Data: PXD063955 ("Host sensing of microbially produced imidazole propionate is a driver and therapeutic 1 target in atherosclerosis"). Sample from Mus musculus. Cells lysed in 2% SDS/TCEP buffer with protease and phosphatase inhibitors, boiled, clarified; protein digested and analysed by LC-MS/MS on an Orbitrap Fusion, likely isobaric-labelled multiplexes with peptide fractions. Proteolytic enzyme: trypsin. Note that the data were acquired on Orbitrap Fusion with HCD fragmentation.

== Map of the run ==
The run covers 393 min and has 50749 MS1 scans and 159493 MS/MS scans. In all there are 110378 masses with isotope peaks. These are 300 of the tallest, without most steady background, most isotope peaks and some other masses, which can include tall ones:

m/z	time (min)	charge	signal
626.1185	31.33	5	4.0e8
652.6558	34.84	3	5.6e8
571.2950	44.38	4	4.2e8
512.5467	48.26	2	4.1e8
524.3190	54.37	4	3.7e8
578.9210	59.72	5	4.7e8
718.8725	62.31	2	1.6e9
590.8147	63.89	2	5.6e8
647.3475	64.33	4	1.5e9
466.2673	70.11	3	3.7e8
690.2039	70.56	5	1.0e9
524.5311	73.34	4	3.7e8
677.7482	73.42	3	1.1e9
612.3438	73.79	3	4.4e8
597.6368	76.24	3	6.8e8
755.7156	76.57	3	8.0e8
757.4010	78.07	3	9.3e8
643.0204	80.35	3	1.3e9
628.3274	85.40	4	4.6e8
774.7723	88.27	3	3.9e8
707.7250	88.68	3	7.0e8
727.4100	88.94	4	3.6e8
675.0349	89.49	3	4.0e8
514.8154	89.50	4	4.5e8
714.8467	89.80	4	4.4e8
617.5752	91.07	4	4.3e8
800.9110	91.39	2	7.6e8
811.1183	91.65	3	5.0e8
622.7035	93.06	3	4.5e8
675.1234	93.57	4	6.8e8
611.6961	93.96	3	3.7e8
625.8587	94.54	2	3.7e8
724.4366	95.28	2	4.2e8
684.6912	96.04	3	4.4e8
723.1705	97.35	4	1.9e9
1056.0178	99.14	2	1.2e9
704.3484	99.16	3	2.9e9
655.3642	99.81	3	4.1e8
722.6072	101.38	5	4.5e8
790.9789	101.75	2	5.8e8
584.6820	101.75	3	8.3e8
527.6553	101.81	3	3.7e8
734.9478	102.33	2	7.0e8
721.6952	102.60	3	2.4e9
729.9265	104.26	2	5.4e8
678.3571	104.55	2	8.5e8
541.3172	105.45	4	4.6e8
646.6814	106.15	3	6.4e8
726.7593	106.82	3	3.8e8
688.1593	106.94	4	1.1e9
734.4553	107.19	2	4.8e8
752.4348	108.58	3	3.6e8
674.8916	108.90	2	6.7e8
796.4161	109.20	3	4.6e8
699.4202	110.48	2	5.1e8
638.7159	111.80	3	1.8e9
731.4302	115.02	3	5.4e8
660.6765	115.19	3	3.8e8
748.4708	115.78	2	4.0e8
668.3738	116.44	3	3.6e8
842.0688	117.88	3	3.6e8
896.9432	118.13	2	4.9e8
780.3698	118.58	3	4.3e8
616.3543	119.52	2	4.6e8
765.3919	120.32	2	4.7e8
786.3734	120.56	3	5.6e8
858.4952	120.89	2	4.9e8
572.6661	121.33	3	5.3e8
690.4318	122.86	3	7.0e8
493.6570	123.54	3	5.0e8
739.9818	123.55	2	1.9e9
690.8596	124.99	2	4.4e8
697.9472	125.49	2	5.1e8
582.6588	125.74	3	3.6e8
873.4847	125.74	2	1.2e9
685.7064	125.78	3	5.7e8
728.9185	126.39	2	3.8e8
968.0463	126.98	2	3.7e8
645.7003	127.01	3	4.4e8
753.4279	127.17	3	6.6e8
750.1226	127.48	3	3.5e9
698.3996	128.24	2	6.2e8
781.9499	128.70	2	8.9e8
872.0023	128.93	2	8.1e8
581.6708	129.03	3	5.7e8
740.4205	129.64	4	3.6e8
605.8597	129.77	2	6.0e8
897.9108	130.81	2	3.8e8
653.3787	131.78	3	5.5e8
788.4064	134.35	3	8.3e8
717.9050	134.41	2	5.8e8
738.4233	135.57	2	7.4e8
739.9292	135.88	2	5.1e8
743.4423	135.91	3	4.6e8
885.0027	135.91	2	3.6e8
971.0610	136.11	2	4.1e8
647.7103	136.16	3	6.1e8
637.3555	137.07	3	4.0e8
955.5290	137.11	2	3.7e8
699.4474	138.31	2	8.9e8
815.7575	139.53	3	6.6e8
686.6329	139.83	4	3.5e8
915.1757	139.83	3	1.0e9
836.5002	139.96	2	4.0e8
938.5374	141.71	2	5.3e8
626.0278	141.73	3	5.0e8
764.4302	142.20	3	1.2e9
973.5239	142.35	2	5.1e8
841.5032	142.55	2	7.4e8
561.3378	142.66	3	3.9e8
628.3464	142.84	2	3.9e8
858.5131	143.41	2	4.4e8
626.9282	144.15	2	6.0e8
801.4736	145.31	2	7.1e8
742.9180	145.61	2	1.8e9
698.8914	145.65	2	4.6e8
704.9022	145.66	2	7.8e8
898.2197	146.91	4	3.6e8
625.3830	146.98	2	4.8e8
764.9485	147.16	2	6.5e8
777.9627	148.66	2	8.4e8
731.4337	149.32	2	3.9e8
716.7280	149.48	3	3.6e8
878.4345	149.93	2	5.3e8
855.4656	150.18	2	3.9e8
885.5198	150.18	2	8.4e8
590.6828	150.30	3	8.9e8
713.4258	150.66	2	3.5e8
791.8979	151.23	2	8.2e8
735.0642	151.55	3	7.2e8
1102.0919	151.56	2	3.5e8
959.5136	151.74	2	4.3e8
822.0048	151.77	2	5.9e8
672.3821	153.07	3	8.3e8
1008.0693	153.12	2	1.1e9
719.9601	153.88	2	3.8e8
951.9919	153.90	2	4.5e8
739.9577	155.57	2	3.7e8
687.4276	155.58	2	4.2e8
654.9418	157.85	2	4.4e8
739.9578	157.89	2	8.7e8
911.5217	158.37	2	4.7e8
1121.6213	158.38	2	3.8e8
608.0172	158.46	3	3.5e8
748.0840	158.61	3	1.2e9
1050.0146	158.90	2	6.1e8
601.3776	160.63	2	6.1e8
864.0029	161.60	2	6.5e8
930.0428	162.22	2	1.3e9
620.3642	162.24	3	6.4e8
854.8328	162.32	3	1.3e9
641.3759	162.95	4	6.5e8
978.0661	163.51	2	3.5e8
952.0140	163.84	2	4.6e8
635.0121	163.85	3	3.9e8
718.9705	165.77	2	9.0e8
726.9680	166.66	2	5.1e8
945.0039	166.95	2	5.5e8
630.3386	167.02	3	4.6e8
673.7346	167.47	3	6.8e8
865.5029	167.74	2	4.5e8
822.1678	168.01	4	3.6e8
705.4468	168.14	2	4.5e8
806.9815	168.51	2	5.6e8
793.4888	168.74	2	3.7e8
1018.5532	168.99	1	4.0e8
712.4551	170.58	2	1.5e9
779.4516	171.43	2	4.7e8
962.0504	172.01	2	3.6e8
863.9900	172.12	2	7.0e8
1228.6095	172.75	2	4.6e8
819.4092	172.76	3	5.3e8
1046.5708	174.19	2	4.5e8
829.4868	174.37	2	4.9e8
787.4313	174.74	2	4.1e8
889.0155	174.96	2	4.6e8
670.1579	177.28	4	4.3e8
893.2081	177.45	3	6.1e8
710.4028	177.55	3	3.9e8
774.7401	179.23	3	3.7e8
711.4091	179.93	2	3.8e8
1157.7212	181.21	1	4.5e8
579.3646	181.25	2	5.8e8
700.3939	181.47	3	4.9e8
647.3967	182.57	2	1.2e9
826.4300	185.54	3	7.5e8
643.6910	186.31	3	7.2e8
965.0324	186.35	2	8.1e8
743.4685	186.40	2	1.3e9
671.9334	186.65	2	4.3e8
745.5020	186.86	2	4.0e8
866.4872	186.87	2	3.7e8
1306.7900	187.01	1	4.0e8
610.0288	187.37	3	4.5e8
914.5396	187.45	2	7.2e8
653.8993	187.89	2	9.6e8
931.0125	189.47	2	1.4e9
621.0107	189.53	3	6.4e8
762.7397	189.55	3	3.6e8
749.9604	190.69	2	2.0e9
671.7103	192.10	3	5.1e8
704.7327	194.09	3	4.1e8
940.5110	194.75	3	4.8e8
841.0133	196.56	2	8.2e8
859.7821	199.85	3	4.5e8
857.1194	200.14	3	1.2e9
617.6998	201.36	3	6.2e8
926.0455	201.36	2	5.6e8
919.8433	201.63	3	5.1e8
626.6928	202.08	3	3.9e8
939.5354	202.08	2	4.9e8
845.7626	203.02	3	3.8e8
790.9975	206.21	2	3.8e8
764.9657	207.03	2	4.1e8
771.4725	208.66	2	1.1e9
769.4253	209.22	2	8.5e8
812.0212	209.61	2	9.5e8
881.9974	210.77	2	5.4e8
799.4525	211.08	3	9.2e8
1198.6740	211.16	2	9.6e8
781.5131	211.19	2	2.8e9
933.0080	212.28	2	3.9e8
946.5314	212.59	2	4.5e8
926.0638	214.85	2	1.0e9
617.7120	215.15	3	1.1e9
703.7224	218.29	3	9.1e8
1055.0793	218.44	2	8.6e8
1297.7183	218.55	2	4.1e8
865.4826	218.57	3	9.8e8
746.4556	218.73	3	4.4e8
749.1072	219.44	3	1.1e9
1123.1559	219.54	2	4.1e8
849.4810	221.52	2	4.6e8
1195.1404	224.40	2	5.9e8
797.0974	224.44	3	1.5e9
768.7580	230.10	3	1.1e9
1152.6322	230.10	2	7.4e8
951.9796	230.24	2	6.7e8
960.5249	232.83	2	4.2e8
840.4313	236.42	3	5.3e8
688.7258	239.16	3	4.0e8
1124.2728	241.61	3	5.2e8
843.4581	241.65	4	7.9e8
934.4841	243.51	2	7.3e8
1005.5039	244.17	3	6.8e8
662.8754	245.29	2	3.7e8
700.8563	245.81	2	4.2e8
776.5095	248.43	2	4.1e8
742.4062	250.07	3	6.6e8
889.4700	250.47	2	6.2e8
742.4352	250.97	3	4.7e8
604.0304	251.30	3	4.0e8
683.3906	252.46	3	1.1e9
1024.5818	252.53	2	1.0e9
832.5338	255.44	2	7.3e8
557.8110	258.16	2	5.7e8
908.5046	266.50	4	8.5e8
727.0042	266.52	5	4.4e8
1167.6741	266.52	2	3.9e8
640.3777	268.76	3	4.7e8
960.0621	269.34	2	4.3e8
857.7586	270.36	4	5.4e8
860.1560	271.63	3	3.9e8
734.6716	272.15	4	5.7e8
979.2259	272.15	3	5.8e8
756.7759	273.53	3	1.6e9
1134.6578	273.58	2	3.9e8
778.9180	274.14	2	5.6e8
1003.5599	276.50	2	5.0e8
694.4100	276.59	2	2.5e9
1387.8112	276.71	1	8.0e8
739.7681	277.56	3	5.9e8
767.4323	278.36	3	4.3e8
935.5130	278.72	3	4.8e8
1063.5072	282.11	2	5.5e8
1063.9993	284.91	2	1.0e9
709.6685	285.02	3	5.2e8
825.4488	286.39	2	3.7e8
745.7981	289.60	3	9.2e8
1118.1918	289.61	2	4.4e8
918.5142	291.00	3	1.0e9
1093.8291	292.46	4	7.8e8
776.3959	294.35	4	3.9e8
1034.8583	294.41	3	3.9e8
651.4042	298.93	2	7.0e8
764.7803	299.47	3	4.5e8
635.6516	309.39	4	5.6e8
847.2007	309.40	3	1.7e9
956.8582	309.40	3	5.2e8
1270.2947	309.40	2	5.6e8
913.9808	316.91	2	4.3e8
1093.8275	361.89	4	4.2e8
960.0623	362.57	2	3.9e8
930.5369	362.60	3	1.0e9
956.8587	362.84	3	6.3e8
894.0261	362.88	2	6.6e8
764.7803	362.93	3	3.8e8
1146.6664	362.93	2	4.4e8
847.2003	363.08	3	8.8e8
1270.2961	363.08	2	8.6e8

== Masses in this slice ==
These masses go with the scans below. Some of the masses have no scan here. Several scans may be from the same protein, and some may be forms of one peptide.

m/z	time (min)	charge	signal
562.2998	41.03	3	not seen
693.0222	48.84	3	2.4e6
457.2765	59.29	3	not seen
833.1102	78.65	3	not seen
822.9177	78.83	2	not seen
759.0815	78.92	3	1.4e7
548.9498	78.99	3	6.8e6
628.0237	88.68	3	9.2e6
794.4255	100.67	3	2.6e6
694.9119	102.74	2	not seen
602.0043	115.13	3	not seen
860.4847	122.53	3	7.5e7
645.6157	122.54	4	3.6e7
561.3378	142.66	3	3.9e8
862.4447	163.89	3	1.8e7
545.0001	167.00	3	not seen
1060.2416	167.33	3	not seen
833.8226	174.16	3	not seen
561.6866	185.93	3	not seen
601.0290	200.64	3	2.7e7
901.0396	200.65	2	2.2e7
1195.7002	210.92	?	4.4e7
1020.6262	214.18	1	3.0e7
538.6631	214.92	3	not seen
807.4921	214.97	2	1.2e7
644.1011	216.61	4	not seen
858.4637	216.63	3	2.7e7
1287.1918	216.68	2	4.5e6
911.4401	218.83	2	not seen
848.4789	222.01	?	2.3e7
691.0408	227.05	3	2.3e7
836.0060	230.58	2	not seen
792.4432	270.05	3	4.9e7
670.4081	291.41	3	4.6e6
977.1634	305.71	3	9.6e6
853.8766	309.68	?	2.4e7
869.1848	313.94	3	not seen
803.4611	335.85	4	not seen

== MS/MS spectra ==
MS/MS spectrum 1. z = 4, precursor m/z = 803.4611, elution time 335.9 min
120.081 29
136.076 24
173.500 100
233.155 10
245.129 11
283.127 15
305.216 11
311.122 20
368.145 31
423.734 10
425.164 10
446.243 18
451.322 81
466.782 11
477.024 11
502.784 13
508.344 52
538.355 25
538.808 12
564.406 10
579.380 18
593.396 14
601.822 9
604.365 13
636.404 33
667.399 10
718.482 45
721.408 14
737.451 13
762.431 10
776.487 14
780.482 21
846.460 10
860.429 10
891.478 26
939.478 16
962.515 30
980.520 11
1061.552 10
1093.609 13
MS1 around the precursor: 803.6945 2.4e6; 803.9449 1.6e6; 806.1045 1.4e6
Sequence: unassigned

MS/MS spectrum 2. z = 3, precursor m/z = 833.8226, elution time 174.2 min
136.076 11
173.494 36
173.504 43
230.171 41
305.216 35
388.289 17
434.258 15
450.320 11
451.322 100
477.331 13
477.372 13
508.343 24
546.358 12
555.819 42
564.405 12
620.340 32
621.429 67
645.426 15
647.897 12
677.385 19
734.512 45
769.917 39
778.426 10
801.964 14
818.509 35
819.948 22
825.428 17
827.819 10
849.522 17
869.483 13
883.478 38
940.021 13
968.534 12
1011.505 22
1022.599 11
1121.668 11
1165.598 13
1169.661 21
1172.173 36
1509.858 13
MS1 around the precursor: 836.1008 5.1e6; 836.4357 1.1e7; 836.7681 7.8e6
Sequence: [+304.2071]-EEK[+304.2071]DELGEQVLGLK[+304.2071]
Confidence: 0.99
Identified fragments: y(1) = 451.322; y(3) = 621.429; y(4) = 734.512; b(4)^2 = 555.819; b(8)^2 = 769.917; b(10)^2 = 883.478; cleaved tag = 305.216; b(5)^2 = 620.340; int. EK[+304.2071]D = 677.385; b(9)-17^2 = 825.428; b(1) = 434.258; b(11)^2 = 940.021; y(2) = 564.405; b(12)^2 = 968.534; p-18^3 = 827.819

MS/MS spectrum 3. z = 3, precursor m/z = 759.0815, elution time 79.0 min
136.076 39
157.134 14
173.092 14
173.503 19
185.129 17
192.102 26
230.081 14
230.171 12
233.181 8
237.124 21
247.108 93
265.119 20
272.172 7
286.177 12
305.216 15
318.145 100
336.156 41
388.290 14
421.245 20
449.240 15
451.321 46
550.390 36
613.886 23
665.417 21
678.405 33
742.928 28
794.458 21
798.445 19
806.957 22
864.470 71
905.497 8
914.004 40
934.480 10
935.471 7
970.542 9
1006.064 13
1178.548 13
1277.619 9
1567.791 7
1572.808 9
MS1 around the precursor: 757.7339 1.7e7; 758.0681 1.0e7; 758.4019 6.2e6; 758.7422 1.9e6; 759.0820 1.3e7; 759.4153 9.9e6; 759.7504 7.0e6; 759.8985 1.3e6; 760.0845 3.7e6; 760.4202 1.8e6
Sequence: YTALVDQEEK[+304.2071]EDVK[+304.2071]
Confidence: 0.99
Identified fragments: b(3)-18 = 318.145; b(2)-18 = 247.108; y(9)^2 = 864.470; y(1) = 451.321; b(3) = 336.156; y(10)^2 = 914.004; immonium Y = 136.076; y(2) = 550.390; y(6)^2 = 678.405; y(7)^2 = 742.928; y(5)^2 = 613.886; y(8)^2 = 806.957; y(3) = 665.417; y(4) = 794.458; a(2) = 237.124; a(4) = 421.245; b(2) = 265.119; y(8)-17^2 = 798.445; int. AL = 185.129; b(4) = 449.240; cleaved tag = 305.216; int. AL-28 = 157.134; int. TA = 173.092; y(12)^2 = 1006.064; int. TAL = 286.177; y(11)^2 = 970.542; y(10)-17^2 = 905.497

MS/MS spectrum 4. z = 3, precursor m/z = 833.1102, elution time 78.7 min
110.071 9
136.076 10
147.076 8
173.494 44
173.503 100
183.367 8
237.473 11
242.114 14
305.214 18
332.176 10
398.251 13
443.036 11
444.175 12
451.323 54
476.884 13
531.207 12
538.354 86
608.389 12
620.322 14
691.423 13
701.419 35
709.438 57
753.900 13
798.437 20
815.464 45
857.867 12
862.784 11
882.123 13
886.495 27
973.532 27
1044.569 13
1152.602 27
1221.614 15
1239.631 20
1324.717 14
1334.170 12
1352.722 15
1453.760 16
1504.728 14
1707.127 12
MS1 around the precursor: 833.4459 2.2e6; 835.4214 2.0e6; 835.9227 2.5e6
Sequence: LQRPLTPGSSDSLTASANYSK[+304.2071]
Confidence: 0.99
Identified fragments: y(2) = 538.354; b(6) = 709.438; y(1) = 451.323; y(4) = 815.464; y(3) = 701.419; y(5) = 886.495; b(11) = 1152.602; y(6) = 973.532; y(4)-17 = 798.437; b(12) = 1239.631; cleaved tag = 305.214; b(14) = 1453.760; b(13) = 1352.722; b(12)-18 = 1221.614; a(13) = 1324.717; b(12)^2 = 620.322; int. PGS = 242.114; b(6)-18 = 691.423; y(7) = 1044.569; b(15)-18^2 = 753.900; b(3) = 398.251; int. PGSSDS = 531.207; int. PGSSD = 444.175; b(5) = 608.389; immonium Y = 136.076

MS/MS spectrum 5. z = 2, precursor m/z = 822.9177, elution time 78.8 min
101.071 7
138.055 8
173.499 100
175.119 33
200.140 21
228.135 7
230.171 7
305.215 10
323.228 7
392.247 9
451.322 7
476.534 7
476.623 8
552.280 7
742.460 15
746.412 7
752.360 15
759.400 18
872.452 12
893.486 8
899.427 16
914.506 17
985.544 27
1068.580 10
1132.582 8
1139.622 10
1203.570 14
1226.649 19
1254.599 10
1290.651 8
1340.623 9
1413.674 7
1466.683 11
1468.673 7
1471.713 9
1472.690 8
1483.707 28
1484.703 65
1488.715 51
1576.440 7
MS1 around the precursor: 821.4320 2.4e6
Sequence: [+304.2071]-SC[+57.0215]AEFVSGSQLR
Confidence: 0.90
Identified fragments: y(1) = 175.119; b(5) = 899.427; b(4) = 752.360; cleaved tag = 305.215; b(10)-17 = 1340.623; b(1) = 392.247; y(8) = 893.486; immonium Q = 101.071; y(7) = 746.412; b(2) = 552.280

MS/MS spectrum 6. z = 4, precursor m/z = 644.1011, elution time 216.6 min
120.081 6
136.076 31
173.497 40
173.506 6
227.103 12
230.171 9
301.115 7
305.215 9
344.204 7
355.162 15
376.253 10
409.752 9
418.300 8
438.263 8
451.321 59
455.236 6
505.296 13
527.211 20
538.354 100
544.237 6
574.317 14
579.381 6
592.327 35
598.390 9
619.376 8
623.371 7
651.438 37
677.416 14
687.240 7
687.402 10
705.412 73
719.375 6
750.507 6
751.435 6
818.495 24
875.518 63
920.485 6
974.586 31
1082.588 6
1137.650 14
Sequence: [+304.2071]-AESLIGVYPEQGDC[+57.0215]VISK[+304.2071]
Confidence: 0.99
Identified fragments: y(2) = 538.354; b(4) = 705.412; b(6) = 875.518; y(1) = 451.321; y(3) = 651.438; b(3) = 592.327; immonium Y = 136.076; b(7) = 974.586; b(5) = 818.495; int. PEQGD = 527.211; int. PEQ = 355.162; b(3)-18 = 574.317; a(4) = 677.416; b(8) = 1137.650; b(2) = 505.296; int. PE = 227.103; b(1) = 376.253; b(4)-18 = 687.402; cleaved tag = 305.215; int. PEQGDC[+57.0215] = 687.240; int. QGD = 301.115; y(4) = 750.507; y(7) = 1082.588

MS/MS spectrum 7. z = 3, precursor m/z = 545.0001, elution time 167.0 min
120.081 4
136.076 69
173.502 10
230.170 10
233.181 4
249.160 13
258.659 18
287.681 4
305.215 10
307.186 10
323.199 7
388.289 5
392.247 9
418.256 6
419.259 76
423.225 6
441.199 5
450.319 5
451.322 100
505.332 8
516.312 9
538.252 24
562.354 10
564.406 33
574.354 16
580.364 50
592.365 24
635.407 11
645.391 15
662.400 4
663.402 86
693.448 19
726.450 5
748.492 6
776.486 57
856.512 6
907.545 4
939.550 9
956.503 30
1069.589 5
Sequence: [+304.2071]-NPPIDDLIK[+304.2071]
Confidence: 0.95
Identified fragments: y(1) = 451.322; b(1) = 419.259; y(2) = 564.406; b(6) = 956.503; int. PPIDD = 538.252; cleaved tag = 305.215; b(2) = 516.312; int. PPID = 423.225; b(4) = 726.450; int. PIDD = 441.199; b(7) = 1069.589; y(5) = 907.545
Likely also present: [+304.2071]-SLSAIYLEK[+304.2071] (3+), giving b(2) = 505.332; y(2) = 580.364; b(3) = 592.365; b(4) = 663.402; y(3) = 693.448; b(5) = 776.486; y(4) = 856.512; b(6) = 939.550

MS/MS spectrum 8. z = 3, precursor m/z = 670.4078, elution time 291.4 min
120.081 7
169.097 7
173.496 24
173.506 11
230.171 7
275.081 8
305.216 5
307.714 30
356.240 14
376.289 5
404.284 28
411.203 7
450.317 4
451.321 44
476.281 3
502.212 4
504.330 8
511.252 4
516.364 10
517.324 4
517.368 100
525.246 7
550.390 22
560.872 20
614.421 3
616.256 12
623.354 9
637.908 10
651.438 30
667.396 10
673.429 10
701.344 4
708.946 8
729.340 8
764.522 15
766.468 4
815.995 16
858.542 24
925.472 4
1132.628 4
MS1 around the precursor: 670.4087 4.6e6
Sequence: [+304.2071]-VIPPFC[+57.0215]NLLTVK[+304.2071]
Confidence: 0.99
Identified fragments: b(2) = 517.368; y(1) = 451.321; y(3) = 651.438; b(1) = 404.284; b(5) = 858.542; y(2) = 550.390; y(4) = 764.522; int. PPFC[+57.0215]N = 616.256; int. PPFC[+57.0215]NL = 729.340; int. C[+57.0215]N = 275.081; immonium F = 120.081; a(1) = 376.289; cleaved tag = 305.216; b(7) = 1132.628; int. PPFC[+57.0215] = 502.212; b(3) = 614.421

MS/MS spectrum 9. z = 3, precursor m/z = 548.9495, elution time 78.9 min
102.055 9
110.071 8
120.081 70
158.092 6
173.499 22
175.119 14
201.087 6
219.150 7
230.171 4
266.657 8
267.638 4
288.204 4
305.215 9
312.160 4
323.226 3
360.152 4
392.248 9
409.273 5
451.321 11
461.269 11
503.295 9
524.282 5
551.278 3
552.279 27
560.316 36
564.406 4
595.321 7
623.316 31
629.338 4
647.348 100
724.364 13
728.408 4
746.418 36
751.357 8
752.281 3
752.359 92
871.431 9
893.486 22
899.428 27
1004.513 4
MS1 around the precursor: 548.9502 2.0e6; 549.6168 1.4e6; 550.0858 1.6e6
Same neutral mass as scan 5, in a different charge state and at about the same time. Recurring here: scan 5's b(1), b(2), b(4), b(5), y(1), y(7) and y(8).
Sequence: [+304.2071]-SC[+57.0215]AEFVSGSQLR
Confidence: 0.99
Identified fragments: y(6) = 647.348; b(4) = 752.359; immonium F = 120.081; y(5) = 560.316; y(7) = 746.418; b(3) = 623.316; b(5) = 899.428; b(2) = 552.279; y(8) = 893.486; y(1) = 175.119; a(4) = 724.364; y(4) = 503.295; cleaved tag = 305.215; b(1) = 392.248; a(5) = 871.431; immonium E = 102.055; a(3) = 595.321; int. AE = 201.087; y(1)-17 = 158.092; a(2) = 524.282; y(6)-18 = 629.338; int. SGSQ = 360.152; y(2) = 288.204; y(7)-18 = 728.408; y(9)-18 = 1004.513

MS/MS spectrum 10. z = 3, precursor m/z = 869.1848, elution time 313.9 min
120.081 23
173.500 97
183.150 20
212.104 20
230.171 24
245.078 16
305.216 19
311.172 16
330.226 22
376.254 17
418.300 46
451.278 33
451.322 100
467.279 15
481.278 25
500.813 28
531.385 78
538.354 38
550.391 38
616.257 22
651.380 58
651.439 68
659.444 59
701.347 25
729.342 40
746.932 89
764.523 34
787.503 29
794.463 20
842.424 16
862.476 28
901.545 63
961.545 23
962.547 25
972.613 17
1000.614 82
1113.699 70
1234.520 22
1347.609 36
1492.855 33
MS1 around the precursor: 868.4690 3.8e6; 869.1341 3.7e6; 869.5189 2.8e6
Compared with scan 8, the neutral mass is about 596.33 Da heavier. Shared peaks include that scan's y(1), y(2), y(3) and y(4). Moved by the same mass: that scan's b(1) to 1000.614 (b(6) here), b(2) to 1113.699 (b(7) here).
Sequence: [+304.2071]-LIQQNVIPPFC[+57.0215]NLLTVK[+304.2071]
Confidence: 0.99
Identified fragments: y(1) = 451.322; y(10)^2 = 746.932; b(6) = 1000.614; b(2) = 531.385; b(7) = 1113.699; y(3) = 651.439; b(5) = 901.545; b(3) = 659.444; b(1) = 418.300; int. PPFC[+57.0215]NL = 729.342; y(2) = 550.391; y(4) = 764.523; y(10) = 1492.855; b(4) = 787.503; immonium F = 120.081; int. PPFC[+57.0215]N = 616.257; y(11)-18^2 = 794.463; cleaved tag = 305.216

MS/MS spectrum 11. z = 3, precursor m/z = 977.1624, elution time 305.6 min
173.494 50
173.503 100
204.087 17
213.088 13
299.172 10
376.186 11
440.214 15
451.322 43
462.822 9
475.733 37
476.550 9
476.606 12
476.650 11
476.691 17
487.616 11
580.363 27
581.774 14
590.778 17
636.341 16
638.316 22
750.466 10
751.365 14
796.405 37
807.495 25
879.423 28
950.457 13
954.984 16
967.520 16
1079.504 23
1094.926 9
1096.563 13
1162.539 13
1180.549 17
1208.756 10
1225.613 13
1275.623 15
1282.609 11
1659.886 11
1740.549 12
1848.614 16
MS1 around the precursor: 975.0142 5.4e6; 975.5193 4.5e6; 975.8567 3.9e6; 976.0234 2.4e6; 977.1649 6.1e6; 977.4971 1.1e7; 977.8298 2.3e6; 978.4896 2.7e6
Sequence: [+304.2071]-MAEDQAETIANLIEEC[+57.0215]GGLEK[+304.2071]
Confidence: 0.99
Identified fragments: y(1) = 451.322; b(5) = 879.423; y(2) = 580.363; y(5) = 807.495; b(7) = 1079.504; b(8) = 1180.549; b(3) = 636.341; y(6) = 967.520; b(9)-18 = 1275.623; b(4) = 751.365; y(8) = 1225.613; b(6) = 950.457; b(8)-18 = 1162.539; y(7) = 1096.563; y(4) = 750.466; int. IAN = 299.172

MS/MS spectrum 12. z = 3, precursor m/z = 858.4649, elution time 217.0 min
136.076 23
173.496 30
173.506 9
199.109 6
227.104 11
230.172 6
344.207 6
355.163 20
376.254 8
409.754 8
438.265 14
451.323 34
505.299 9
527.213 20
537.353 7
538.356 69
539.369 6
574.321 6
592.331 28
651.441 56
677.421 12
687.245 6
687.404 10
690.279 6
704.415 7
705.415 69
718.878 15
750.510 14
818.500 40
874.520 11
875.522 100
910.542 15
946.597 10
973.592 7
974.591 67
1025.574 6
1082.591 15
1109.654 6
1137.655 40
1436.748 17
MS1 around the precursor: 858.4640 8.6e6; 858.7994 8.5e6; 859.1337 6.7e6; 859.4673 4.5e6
Same neutral mass as scan 6, at another charge and at about the same time. Shared peaks include that scan's b(6), b(7), b(8), y(1), y(2), y(3), y(4) and y(7).
Sequence: [+304.2071]-AESLIGVYPEQGDC[+57.0215]VISK[+304.2071]
Confidence: 0.99
Identified fragments: b(6) = 875.522; y(2) = 538.356; b(4) = 705.415; b(7) = 974.591; y(3) = 651.441; b(5) = 818.500; b(8) = 1137.655; y(1) = 451.323; b(3) = 592.331; immonium Y = 136.076; int. PEQGD = 527.213; int. PEQ = 355.163; y(10) = 1436.748; y(7) = 1082.591; y(5) = 910.542; y(10)^2 = 718.878; y(4) = 750.510; a(4) = 677.421; int. PE = 227.104; b(4)-18 = 687.404; a(7) = 946.597; b(2) = 505.299; b(1) = 376.254; int. PEQGDC[+57.0215] = 687.245; int. PE-28 = 199.109; y(6) = 1025.574; a(8) = 1109.654; b(3)-18 = 574.321

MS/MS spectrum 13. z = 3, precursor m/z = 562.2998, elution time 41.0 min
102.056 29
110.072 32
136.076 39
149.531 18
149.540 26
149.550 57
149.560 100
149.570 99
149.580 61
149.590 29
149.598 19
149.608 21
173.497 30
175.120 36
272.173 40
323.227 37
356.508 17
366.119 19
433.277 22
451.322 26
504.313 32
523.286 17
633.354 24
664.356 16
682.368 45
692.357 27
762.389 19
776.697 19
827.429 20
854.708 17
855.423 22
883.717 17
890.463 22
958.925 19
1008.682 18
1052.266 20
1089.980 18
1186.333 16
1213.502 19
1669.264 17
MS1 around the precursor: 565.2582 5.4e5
Sequence: [+304.2071]-QAEEQIEHLQR
Confidence: 0.80
Identified fragments: y(5) = 682.368; y(1) = 175.120; b(2) = 504.313; immonium H = 110.072; immonium E = 102.056; b(3) = 633.354; b(1) = 433.277; b(5) = 890.463; b(4) = 762.389; y(5)-18 = 664.356

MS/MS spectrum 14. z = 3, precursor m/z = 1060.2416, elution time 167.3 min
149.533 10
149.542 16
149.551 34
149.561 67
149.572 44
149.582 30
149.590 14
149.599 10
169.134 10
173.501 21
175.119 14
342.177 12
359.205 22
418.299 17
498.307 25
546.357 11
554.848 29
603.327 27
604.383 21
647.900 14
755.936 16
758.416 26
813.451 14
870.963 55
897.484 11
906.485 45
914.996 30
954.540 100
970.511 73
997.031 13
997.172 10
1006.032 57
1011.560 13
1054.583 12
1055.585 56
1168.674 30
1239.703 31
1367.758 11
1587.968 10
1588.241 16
Sequence: [+304.2071]-K[+304.2071]EELVSSEDDAQALTPVTQGLPSR
Confidence: 0.99
Identified fragments: y(9) = 954.540; b(12)^2 = 970.511; b(13)^2 = 1006.032; y(10) = 1055.585; b(10)^2 = 870.963; b(11)^2 = 906.485; y(12) = 1239.703; y(11) = 1168.674; b(4)^2 = 554.848; y(7) = 758.416; b(3)^2 = 498.307; y(3) = 359.205; b(5)^2 = 604.383; b(8)^2 = 755.936; b(9)^2 = 813.451; y(1) = 175.119; b(6)^2 = 647.900; b(13)-18^2 = 997.031; y(3)-17 = 342.177; y(13) = 1367.758; b(11)-18^2 = 897.484

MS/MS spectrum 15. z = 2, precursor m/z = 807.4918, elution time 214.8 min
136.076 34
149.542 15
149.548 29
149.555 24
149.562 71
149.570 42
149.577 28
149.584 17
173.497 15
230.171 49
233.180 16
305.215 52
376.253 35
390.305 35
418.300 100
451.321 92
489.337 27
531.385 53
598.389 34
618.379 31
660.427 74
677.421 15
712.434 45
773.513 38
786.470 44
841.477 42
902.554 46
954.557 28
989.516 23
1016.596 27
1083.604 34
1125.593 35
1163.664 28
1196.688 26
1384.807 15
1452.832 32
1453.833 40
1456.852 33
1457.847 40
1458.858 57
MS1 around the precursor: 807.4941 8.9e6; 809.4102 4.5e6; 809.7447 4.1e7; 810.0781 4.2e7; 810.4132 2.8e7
Sequence: [+304.2071]-LIEIENFK[+304.2071]
Confidence: 0.99
Identified fragments: b(1) = 418.300; y(1) = 451.321; b(3) = 660.427; b(2) = 531.385; cleaved tag = 305.215; b(5) = 902.554; y(3) = 712.434; y(4) = 841.477; b(4) = 773.513; a(1) = 390.305; y(2) = 598.389; y(6) = 1083.604; b(7) = 1163.664; y(5) = 954.557; b(6) = 1016.596; y(7) = 1196.688

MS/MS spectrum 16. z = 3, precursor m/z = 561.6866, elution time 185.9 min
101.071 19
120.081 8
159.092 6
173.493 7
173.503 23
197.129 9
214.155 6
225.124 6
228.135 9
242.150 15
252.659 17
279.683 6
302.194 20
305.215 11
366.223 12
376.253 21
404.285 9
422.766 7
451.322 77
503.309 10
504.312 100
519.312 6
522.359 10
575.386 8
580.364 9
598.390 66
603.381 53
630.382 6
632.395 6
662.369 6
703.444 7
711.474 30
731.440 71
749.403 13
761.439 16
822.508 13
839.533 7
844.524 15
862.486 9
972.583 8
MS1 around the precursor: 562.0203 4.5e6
Sequence: [+304.2071]-AQVQLQLFK[+304.2071]
Confidence: 0.99
Identified fragments: b(2) = 504.312; y(1) = 451.322; b(4) = 731.440; y(2) = 598.390; b(3) = 603.381; y(3) = 711.474; b(1) = 376.253; immonium Q = 101.071; int. QL = 242.150; b(5) = 844.524; y(4)-17 = 822.508; cleaved tag = 305.215; int. QV = 228.135; a(3) = 575.386; immonium F = 120.081; b(6) = 972.583; y(4) = 839.533; a(4) = 703.444; int. QL-28 = 214.155

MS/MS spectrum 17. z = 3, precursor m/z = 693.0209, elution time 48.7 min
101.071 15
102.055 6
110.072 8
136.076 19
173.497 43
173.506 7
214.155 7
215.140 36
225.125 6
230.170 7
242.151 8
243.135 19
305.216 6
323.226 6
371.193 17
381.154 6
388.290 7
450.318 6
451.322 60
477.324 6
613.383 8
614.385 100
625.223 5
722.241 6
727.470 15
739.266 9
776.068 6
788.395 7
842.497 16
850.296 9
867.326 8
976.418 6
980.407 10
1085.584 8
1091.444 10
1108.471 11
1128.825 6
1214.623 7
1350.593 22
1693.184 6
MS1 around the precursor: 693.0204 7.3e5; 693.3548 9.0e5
Sequence: IEQLQNHENEDIYK[+304.2071]
Confidence: 0.99
Identified fragments: y(2) = 614.385; y(1) = 451.322; a(2) = 215.140; b(11) = 1350.593; b(2) = 243.135; immonium Y = 136.076; b(3) = 371.193; y(4) = 842.497; immonium Q = 101.071; y(3) = 727.470; immonium H = 110.072; int. QL = 242.151; y(6) = 1085.584; y(7) = 1214.623; y(10)-18^2 = 788.395; int. QL-28 = 214.155; cleaved tag = 305.216; int. NHE = 381.154; b(2)-18 = 225.125; immonium E = 102.055

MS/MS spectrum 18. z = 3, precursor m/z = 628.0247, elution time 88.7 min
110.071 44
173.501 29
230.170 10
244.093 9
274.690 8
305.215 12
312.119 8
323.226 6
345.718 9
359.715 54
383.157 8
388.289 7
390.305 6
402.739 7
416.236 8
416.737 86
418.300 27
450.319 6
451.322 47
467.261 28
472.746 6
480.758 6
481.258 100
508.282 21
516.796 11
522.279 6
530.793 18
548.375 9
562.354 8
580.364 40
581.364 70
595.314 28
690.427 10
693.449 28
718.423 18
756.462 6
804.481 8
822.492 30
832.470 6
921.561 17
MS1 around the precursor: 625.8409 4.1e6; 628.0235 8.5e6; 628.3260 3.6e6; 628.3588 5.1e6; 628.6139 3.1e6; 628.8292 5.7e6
Sequence: [+304.2071]-LYHNEVEIEK[+304.2071]
Confidence: 0.99
Identified fragments: b(5)^2 = 481.258; b(4)^2 = 416.737; b(2) = 581.364; b(3)^2 = 359.715; y(1) = 451.322; immonium H = 110.071; y(2) = 580.364; y(4) = 822.492; y(3) = 693.449; b(7)^2 = 595.314; b(1) = 418.300; b(6)^2 = 530.793; b(3) = 718.423; y(5) = 921.561; cleaved tag = 305.215; y(6)-18^2 = 516.796; a(3) = 690.427; int. NE = 244.093; y(4)-18 = 804.481; y(2)-18 = 562.354; b(5)-17^2 = 472.746; b(4) = 832.470; a(1) = 390.305; b(6)-17^2 = 522.279

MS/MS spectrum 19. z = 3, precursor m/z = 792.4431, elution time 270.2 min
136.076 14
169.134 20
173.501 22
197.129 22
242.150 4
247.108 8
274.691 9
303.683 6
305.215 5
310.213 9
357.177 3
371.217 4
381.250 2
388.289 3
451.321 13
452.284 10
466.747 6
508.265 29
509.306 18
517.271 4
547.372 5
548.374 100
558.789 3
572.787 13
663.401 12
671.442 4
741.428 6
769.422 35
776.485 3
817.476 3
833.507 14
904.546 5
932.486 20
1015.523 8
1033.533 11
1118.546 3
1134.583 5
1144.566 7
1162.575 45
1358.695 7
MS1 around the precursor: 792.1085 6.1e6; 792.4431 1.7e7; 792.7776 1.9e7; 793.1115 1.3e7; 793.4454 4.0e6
Sequence: [+304.2071]-FGPYYTEPVIAGLDPK[+304.2071]
Confidence: 0.99
Identified fragments: y(2) = 548.374; b(7) = 1162.575; b(4) = 769.422; int. PV = 197.129; int. PV-28 = 169.134; b(5) = 932.486; b(2) = 509.306; immonium Y = 136.076; y(5) = 833.507; y(1) = 451.321; y(3) = 663.401; b(6) = 1033.533; b(1) = 452.284; int. PVI = 310.213; y(2)^2 = 274.691; b(6)-18 = 1015.523; b(7)-18 = 1144.566; b(9) = 1358.695; a(4) = 741.428; a(7) = 1134.583; y(6) = 904.546; cleaved tag = 305.215; int. IAG = 242.150; y(4) = 776.485; int. AGLD = 357.177; int. PVIA = 381.250

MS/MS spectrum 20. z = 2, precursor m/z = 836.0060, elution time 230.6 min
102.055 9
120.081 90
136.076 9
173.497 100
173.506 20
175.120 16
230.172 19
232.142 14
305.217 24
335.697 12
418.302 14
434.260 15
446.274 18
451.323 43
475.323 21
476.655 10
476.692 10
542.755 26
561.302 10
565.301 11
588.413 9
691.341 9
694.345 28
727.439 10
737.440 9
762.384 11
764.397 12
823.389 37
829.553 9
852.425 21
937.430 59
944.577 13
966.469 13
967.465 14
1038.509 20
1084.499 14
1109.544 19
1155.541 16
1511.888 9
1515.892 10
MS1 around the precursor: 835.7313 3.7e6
Sequence: [+304.2071]-LGIQLDFEK[+304.2071]
Confidence: 0.99
Identified fragments: immonium F = 120.081; y(1) = 451.323; cleaved tag = 305.217; b(2) = 475.323; b(1) = 418.302; b(6) = 944.577; y(3) = 727.439; immonium E = 102.055; b(5) = 829.553; b(3) = 588.413
Likely also present: [+304.2071]-EMEENFALEAANYQDTIGR (3+), giving y(1) = 175.120; y(2) = 232.142; y(4) = 446.274; y(5) = 561.302; b(2) = 565.301; b(3) = 694.345; b(4) = 823.389; y(7) = 852.425; b(5) = 937.430; y(8) = 966.469; b(6) = 1084.499; b(7) = 1155.541

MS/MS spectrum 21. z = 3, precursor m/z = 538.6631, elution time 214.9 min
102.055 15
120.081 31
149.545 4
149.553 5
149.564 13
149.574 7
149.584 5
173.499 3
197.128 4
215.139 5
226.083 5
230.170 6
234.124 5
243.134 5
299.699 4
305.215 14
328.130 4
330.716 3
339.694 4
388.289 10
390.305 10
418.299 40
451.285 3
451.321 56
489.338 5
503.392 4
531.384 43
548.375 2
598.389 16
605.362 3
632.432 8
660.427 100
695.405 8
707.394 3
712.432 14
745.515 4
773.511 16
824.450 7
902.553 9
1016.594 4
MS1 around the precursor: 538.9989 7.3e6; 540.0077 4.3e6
The same neutral mass as scan 15, at another charge and at about the same time. Recurring here: scan 15's b(2), b(3), b(4), b(5), b(6), y(1), y(2) and y(3).
Sequence: [+304.2071]-LIEIENFK[+304.2071]
Confidence: 0.99
Identified fragments: b(3) = 660.427; y(1) = 451.321; b(2) = 531.384; b(1) = 418.299; immonium F = 120.081; b(4) = 773.511; y(2) = 598.389; immonium E = 102.055; cleaved tag = 305.215; y(3) = 712.432; a(1) = 390.305; b(5) = 902.553; a(3) = 632.432; y(3)-17 = 695.405; y(4)-17 = 824.450; int. IE-28 = 215.139; int. IE = 243.134; y(2)^2 = 299.699; a(4) = 745.515; b(6) = 1016.594; a(2) = 503.392

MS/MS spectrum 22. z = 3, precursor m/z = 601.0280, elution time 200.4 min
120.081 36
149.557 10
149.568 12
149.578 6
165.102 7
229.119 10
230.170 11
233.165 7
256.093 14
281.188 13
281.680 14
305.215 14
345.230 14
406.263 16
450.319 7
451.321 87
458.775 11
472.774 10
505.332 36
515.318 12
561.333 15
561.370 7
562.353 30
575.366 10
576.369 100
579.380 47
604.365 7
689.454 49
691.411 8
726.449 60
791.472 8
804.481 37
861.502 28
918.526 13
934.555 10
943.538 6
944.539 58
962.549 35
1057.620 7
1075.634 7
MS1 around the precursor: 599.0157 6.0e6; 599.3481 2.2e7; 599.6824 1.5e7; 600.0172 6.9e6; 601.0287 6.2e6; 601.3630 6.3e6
Sequence: [+304.2071]-TVALDGTLFQK[+304.2071]
Confidence: 0.99
Identified fragments: b(3) = 576.369; y(1) = 451.321; y(3) = 726.449; b(7)-18 = 944.539; b(4) = 689.454; y(2) = 579.380; b(5) = 804.481; immonium F = 120.081; b(2) = 505.332; b(7) = 962.549; y(2)-17 = 562.353; b(6) = 861.502; b(1) = 406.263; y(2)-17^2 = 281.680; cleaved tag = 305.215; int. LD = 229.119; a(7) = 934.555; y(2)-18 = 561.370; b(8)-18 = 1057.620; b(8) = 1075.634

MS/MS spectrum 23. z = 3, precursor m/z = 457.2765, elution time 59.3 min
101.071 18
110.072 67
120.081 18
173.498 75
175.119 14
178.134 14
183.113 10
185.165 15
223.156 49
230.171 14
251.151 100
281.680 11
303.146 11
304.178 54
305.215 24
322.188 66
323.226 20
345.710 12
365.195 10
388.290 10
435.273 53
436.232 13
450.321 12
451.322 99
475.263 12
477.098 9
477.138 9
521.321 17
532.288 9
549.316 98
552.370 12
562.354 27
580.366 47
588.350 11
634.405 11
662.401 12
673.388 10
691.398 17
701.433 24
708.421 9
Sequence: HLALNLQEK[+304.2071]
Confidence: 0.99
Identified fragments: b(2) = 251.151; y(1) = 451.322; b(5) = 549.316; immonium H = 110.072; b(3) = 322.188; b(3)-18 = 304.178; b(4) = 435.273; a(2) = 223.156; y(2) = 580.366; y(2)-18 = 562.354; cleaved tag = 305.215; immonium Q = 101.071; y(3)-17 = 691.398; a(5) = 521.321; b(6) = 662.401; y(3)-18^2 = 345.710; y(2)-18^2 = 281.680; a(6) = 634.405; y(3) = 708.421; b(5)-17 = 532.288

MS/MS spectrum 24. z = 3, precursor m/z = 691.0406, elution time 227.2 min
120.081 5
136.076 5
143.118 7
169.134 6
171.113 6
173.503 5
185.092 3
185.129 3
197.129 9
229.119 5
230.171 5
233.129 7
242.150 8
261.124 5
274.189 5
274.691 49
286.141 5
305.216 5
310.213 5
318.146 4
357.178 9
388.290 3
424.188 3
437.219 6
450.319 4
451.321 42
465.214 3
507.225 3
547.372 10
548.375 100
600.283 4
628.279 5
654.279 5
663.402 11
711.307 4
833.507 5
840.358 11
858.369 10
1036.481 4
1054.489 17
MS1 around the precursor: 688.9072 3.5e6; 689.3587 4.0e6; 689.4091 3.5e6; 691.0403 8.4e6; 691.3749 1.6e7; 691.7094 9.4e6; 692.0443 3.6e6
Relative to scan 19, this peptide measures about 304.21 Da lighter. Recurring here: scan 19's y(1), y(2), y(2)^2, y(3) and y(5). Shifted by that mass: scan 19's b(4) to 465.214, b(5) to 628.279, b(7) to 858.369, b(9) to 1054.489.
Sequence: FGPYYTEPVIAGLDPK[+304.2071]
Confidence: 0.99
Identified fragments: y(2) = 548.375; y(2)^2 = 274.691; y(1) = 451.321; b(9) = 1054.489; y(3) = 663.402; b(7)-18 = 840.358; b(7) = 858.369; int. PV = 197.129; int. AGLD = 357.178; int. IAG = 242.150; int. GL-28 = 143.118; int. PY-28 = 233.129; a(4) = 437.219; int. PV-28 = 169.134; int. GL = 171.113; cleaved tag = 305.216; immonium F = 120.081; immonium Y = 136.076; y(5) = 833.507; int. GLD = 286.141; b(5) = 628.279; int. PVI = 310.213; int. PYYTE = 654.279; int. PY = 261.124; int. LD = 229.119; b(9)-18 = 1036.481; a(5) = 600.283; int. GPY = 318.146; int. IA = 185.129; int. PYY = 424.188; b(4) = 465.214

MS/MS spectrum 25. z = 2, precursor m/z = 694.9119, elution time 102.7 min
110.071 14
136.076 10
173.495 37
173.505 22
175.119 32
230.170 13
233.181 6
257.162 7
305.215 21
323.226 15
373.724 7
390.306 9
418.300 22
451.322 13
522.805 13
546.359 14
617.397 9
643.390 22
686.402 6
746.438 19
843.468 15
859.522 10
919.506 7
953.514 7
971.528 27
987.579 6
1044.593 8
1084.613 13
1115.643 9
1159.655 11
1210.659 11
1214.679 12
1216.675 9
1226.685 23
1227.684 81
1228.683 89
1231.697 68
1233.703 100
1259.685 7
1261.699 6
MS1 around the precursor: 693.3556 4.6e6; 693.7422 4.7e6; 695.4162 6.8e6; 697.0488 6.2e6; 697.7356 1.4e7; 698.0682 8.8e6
Sequence: [+304.2071]-LQAELQGAVR
Confidence: 0.99
Identified fragments: y(1) = 175.119; y(9) = 971.528; y(6) = 643.390; b(1) = 418.300; cleaved tag = 305.215; b(4) = 746.438; y(8) = 843.468; b(2) = 546.359; b(5) = 859.522; b(3) = 617.397; a(1) = 390.306; b(8) = 1115.643; b(7) = 1044.593; y(9)-18 = 953.514; y(2)-17 = 257.162; p-17^2 = 686.402; b(6) = 987.579

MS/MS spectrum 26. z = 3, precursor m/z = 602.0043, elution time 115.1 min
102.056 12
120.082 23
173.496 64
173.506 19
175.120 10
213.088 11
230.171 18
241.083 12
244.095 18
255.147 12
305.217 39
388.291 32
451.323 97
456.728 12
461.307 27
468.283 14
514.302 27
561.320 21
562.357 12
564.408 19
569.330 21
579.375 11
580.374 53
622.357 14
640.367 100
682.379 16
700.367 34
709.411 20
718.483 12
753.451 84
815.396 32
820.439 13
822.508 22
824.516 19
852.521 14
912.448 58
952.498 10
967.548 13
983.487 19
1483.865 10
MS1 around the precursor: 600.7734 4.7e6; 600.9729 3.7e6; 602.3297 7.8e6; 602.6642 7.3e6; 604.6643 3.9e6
Sequence: [+304.2071]-YTALVDQEEK[+304.2071]
Confidence: 0.99
Identified fragments: b(3) = 640.367; y(1) = 451.323; b(4) = 753.451; cleaved tag = 305.217; b(2) = 569.330; y(3) = 709.411; int. DQ = 244.095; b(3)-18 = 622.357; b(5) = 852.521; b(1) = 468.283; b(6) = 967.548; y(4)-17 = 820.439; y(2)-18 = 562.357; immonium E = 102.056; y(5) = 952.498

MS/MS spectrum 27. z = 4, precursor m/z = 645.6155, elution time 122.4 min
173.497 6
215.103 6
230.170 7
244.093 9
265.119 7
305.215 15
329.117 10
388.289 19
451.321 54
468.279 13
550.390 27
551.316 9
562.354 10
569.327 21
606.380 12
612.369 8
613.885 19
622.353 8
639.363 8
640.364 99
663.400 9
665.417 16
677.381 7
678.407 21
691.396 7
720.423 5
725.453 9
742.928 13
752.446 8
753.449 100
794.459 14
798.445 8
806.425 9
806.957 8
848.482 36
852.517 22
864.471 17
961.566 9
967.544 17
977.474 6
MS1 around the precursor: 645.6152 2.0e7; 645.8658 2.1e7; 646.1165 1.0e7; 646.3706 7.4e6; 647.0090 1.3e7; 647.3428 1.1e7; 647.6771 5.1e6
Relative to scan 3, the neutral mass is about 304.21 Da heavier. The peaks in common include scan 3's y(2), y(3), y(4), y(5)^2, y(6)^2, y(7)^2, y(8)^2 and y(9)^2. Shifted by that mass: scan 3's b(2) to 569.327, b(3) to 640.364, b(4) to 753.449.
Sequence: [+304.2071]-YTALVDQEEK[+304.2071]EDVK[+304.2071]
Confidence: 0.99
Identified fragments: b(4) = 753.449; b(3) = 640.364; y(1) = 451.321; y(2) = 550.390; b(5) = 852.517; b(2) = 569.327; y(6)^2 = 678.407; y(5)^2 = 613.885; y(9)^2 = 864.471; b(6) = 967.544; y(3) = 665.417; cleaved tag = 305.215; y(4) = 794.459; y(7)^2 = 742.928; b(1) = 468.279; int. EK[+304.2071] = 562.354; int. DQ = 244.093; a(4) = 725.453; b(2)-18 = 551.316; int. EK[+304.2071]ED = 806.425; y(8)-17^2 = 798.445; b(3)-18 = 622.353; y(8)^2 = 806.957; a(3) = 612.369; int. EEK[+304.2071] = 691.396; int. K[+304.2071]ED = 677.381; int. VD = 215.103

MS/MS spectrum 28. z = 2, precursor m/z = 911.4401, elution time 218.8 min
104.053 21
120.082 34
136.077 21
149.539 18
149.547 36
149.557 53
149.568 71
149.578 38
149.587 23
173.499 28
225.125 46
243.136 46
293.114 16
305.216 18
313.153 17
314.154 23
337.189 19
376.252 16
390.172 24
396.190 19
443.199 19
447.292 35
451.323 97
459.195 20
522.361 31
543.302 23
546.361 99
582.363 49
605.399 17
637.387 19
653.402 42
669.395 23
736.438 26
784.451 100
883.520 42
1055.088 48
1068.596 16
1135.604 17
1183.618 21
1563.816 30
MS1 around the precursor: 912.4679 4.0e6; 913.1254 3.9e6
Sequence: [+42.0106]-SIM[+15.9949]SYNGGAVMAMK[+304.2071]
Confidence: 0.90
Identified fragments: y(4) = 784.451; y(1) = 451.323; y(2) = 582.363; b(2) = 243.136; b(2)-18 = 225.125; y(3) = 653.402; y(5) = 883.520; b(3) = 390.172; immonium Y = 136.077; immonium M = 104.053; b(4)-18 = 459.195; cleaved tag = 305.216; y(8) = 1068.596

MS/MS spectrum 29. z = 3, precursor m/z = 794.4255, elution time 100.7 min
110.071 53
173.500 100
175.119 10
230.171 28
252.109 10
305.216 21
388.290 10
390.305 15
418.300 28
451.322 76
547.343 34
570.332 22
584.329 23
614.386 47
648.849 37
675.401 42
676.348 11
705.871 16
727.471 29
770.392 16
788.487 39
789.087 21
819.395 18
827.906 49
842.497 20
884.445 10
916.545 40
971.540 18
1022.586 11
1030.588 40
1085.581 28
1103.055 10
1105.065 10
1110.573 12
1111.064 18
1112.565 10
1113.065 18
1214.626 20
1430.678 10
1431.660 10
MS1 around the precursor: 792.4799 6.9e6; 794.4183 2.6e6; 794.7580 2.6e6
Relative to scan 17, this peptide measures about 304.21 Da heavier. Shared peaks include scan 17's y(1), y(2), y(3), y(4), y(6) and y(7). Shifted by that mass: scan 17's b(2) to 547.343, b(3) to 675.401.
Sequence: [+304.2071]-IEQLQNHENEDIYK[+304.2071]
Confidence: 0.99
Identified fragments: y(1) = 451.322; immonium H = 110.071; b(11)^2 = 827.906; y(2) = 614.386; b(3) = 675.401; b(5) = 916.545; b(6) = 1030.588; b(4) = 788.487; b(8)^2 = 648.849; b(2) = 547.343; y(3) = 727.471; y(6) = 1085.581; b(1) = 418.300; b(7)^2 = 584.329; cleaved tag = 305.216; y(7) = 1214.626; y(4) = 842.497; b(11)-17^2 = 819.395; y(5) = 971.540; b(9)^2 = 705.871; b(10)^2 = 770.392; a(1) = 390.305; y(8)^2 = 676.348; int. NH = 252.109; b(12)^2 = 884.445

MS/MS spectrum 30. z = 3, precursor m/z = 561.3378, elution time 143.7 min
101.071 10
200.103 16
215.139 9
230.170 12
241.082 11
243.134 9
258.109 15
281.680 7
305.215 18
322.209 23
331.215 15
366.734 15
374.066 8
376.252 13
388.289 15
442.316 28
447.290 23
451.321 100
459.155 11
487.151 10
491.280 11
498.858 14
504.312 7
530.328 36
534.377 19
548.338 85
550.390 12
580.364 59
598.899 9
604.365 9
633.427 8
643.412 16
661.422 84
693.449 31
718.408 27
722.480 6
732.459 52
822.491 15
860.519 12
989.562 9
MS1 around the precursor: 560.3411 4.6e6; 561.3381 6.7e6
Sequence: [+304.2071]-AATLAQELEK[+304.2071]
Confidence: 0.99
Identified fragments: y(1) = 451.321; b(3) = 548.338; b(4) = 661.422; y(2) = 580.364; b(5) = 732.459; b(3)-18 = 530.328; y(3) = 693.449; b(2) = 447.290; cleaved tag = 305.215; int. AQ = 200.103; b(4)-18 = 643.412; int. QE = 258.109; y(4) = 822.491; b(1) = 376.252; b(6) = 860.519; immonium Q = 101.071; int. TL = 215.139; b(7) = 989.562; int. EL = 243.134; a(4) = 633.427; y(2)-18^2 = 281.680

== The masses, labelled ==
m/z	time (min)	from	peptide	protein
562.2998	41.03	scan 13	[+304.2071]-QAEEQIEHLQR (uncertain)	Rnf40, if the peptide is right
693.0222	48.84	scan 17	IEQLQNHENEDIYK[+304.2071]	Kpna4
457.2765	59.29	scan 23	HLALNLQEK[+304.2071]	Smc1a
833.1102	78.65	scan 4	LQRPLTPGSSDSLTASANYSK[+304.2071]	Trio
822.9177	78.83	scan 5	[+304.2071]-SC[+57.0215]AEFVSGSQLR	Atp5pd
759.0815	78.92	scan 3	YTALVDQEEK[+304.2071]EDVK[+304.2071]	Atp5pd
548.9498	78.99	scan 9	[+304.2071]-SC[+57.0215]AEFVSGSQLR	Atp5pd
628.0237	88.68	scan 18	[+304.2071]-LYHNEVEIEK[+304.2071]	Smc1a
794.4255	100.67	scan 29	[+304.2071]-IEQLQNHENEDIYK[+304.2071]	Kpna4
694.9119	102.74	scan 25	[+304.2071]-LQAELQGAVR	Rnf40
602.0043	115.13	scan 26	[+304.2071]-YTALVDQEEK[+304.2071]	Atp5pd
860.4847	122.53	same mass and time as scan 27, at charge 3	[+304.2071]-YTALVDQEEK[+304.2071]EDVK[+304.2071]	Atp5pd
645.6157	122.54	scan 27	[+304.2071]-YTALVDQEEK[+304.2071]EDVK[+304.2071]	Atp5pd
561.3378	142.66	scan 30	[+304.2071]-AATLAQELEK[+304.2071]	Smc1a
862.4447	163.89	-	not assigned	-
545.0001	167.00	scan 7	[+304.2071]-NPPIDDLIK[+304.2071]	Kpna4 (or a close relative)
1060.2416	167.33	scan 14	[+304.2071]-K[+304.2071]EELVSSEDDAQALTPVTQGLPSR	Rnf40
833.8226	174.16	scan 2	[+304.2071]-EEK[+304.2071]DELGEQVLGLK[+304.2071]	Rnf40
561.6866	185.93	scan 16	[+304.2071]-AQVQLQLFK[+304.2071]	Smc1a
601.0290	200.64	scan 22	[+304.2071]-TVALDGTLFQK[+304.2071]	Smc1a
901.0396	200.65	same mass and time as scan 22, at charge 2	[+304.2071]-TVALDGTLFQK[+304.2071]	Smc1a
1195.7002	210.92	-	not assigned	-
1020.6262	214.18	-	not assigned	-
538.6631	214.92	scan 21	[+304.2071]-LIEIENFK[+304.2071]	Smc1a
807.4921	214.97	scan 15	[+304.2071]-LIEIENFK[+304.2071]	Smc1a
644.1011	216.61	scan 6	[+304.2071]-AESLIGVYPEQGDC[+57.0215]VISK[+304.2071]	Smc1a
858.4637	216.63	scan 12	[+304.2071]-AESLIGVYPEQGDC[+57.0215]VISK[+304.2071]	Smc1a
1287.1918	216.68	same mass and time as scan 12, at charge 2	[+304.2071]-AESLIGVYPEQGDC[+57.0215]VISK[+304.2071]	Smc1a
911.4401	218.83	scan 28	[+42.0106]-SIM[+15.9949]SYNGGAVMAMK[+304.2071]	Psmb3
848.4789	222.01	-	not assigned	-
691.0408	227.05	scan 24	FGPYYTEPVIAGLDPK[+304.2071]	Psmb3
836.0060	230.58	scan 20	[+304.2071]-LGIQLDFEK[+304.2071]	Smc1a
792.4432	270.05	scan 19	[+304.2071]-FGPYYTEPVIAGLDPK[+304.2071]	Psmb3
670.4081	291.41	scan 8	[+304.2071]-VIPPFC[+57.0215]NLLTVK[+304.2071]	Kpna4
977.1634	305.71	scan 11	[+304.2071]-MAEDQAETIANLIEEC[+57.0215]GGLEK[+304.2071]	Kpna4
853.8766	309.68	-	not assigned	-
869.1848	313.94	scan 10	[+304.2071]-LIQQNVIPPFC[+57.0215]NLLTVK[+304.2071]	Kpna4
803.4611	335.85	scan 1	not assigned	-

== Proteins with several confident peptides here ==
- Scans 2, 14 and 25: 3 peptides of E3 ubiquitin-protein ligase BRE1B (Rnf40, Q3U319). These scans cover residues 356-365, 579-602 and 805-818 of its 1001 residues. Scan 13 may belong here too.
- Scans 3, 5, 9, 26 and 27: 3 peptides of ATP synthase peripheral stalk subunit d, mitochondrial (Atp5pd, Q9DCX2). These scans cover residues 86-111 of its 161 residues.
- Scans 6, 12, 15, 16, 18, 20, 21, 22, 23 and 30: 8 peptides of Structural maintenance of chromosomes protein 1A (Smc1a, Q9CU62). These scans cover residues 6-13, 219-237, 386-395, 638-648, 726-734, 817-825 and 1197-1214 of its 1233 residues.
- Scans 7, 8, 10, 11, 17 and 29: 5 peptides of Importin subunit alpha-3 (Kpna4, O35343). These scans cover residues 104-112, 407-423 and 441-475 of its 521 residues. 1 of the peptides could also come from a close relative.
- Scans 19, 24 and 28: 2 peptides of Proteasome subunit beta type-3 (Psmb3, Q9R1P1). These scans cover residues 2-15 and 100-115 of its 205 residues.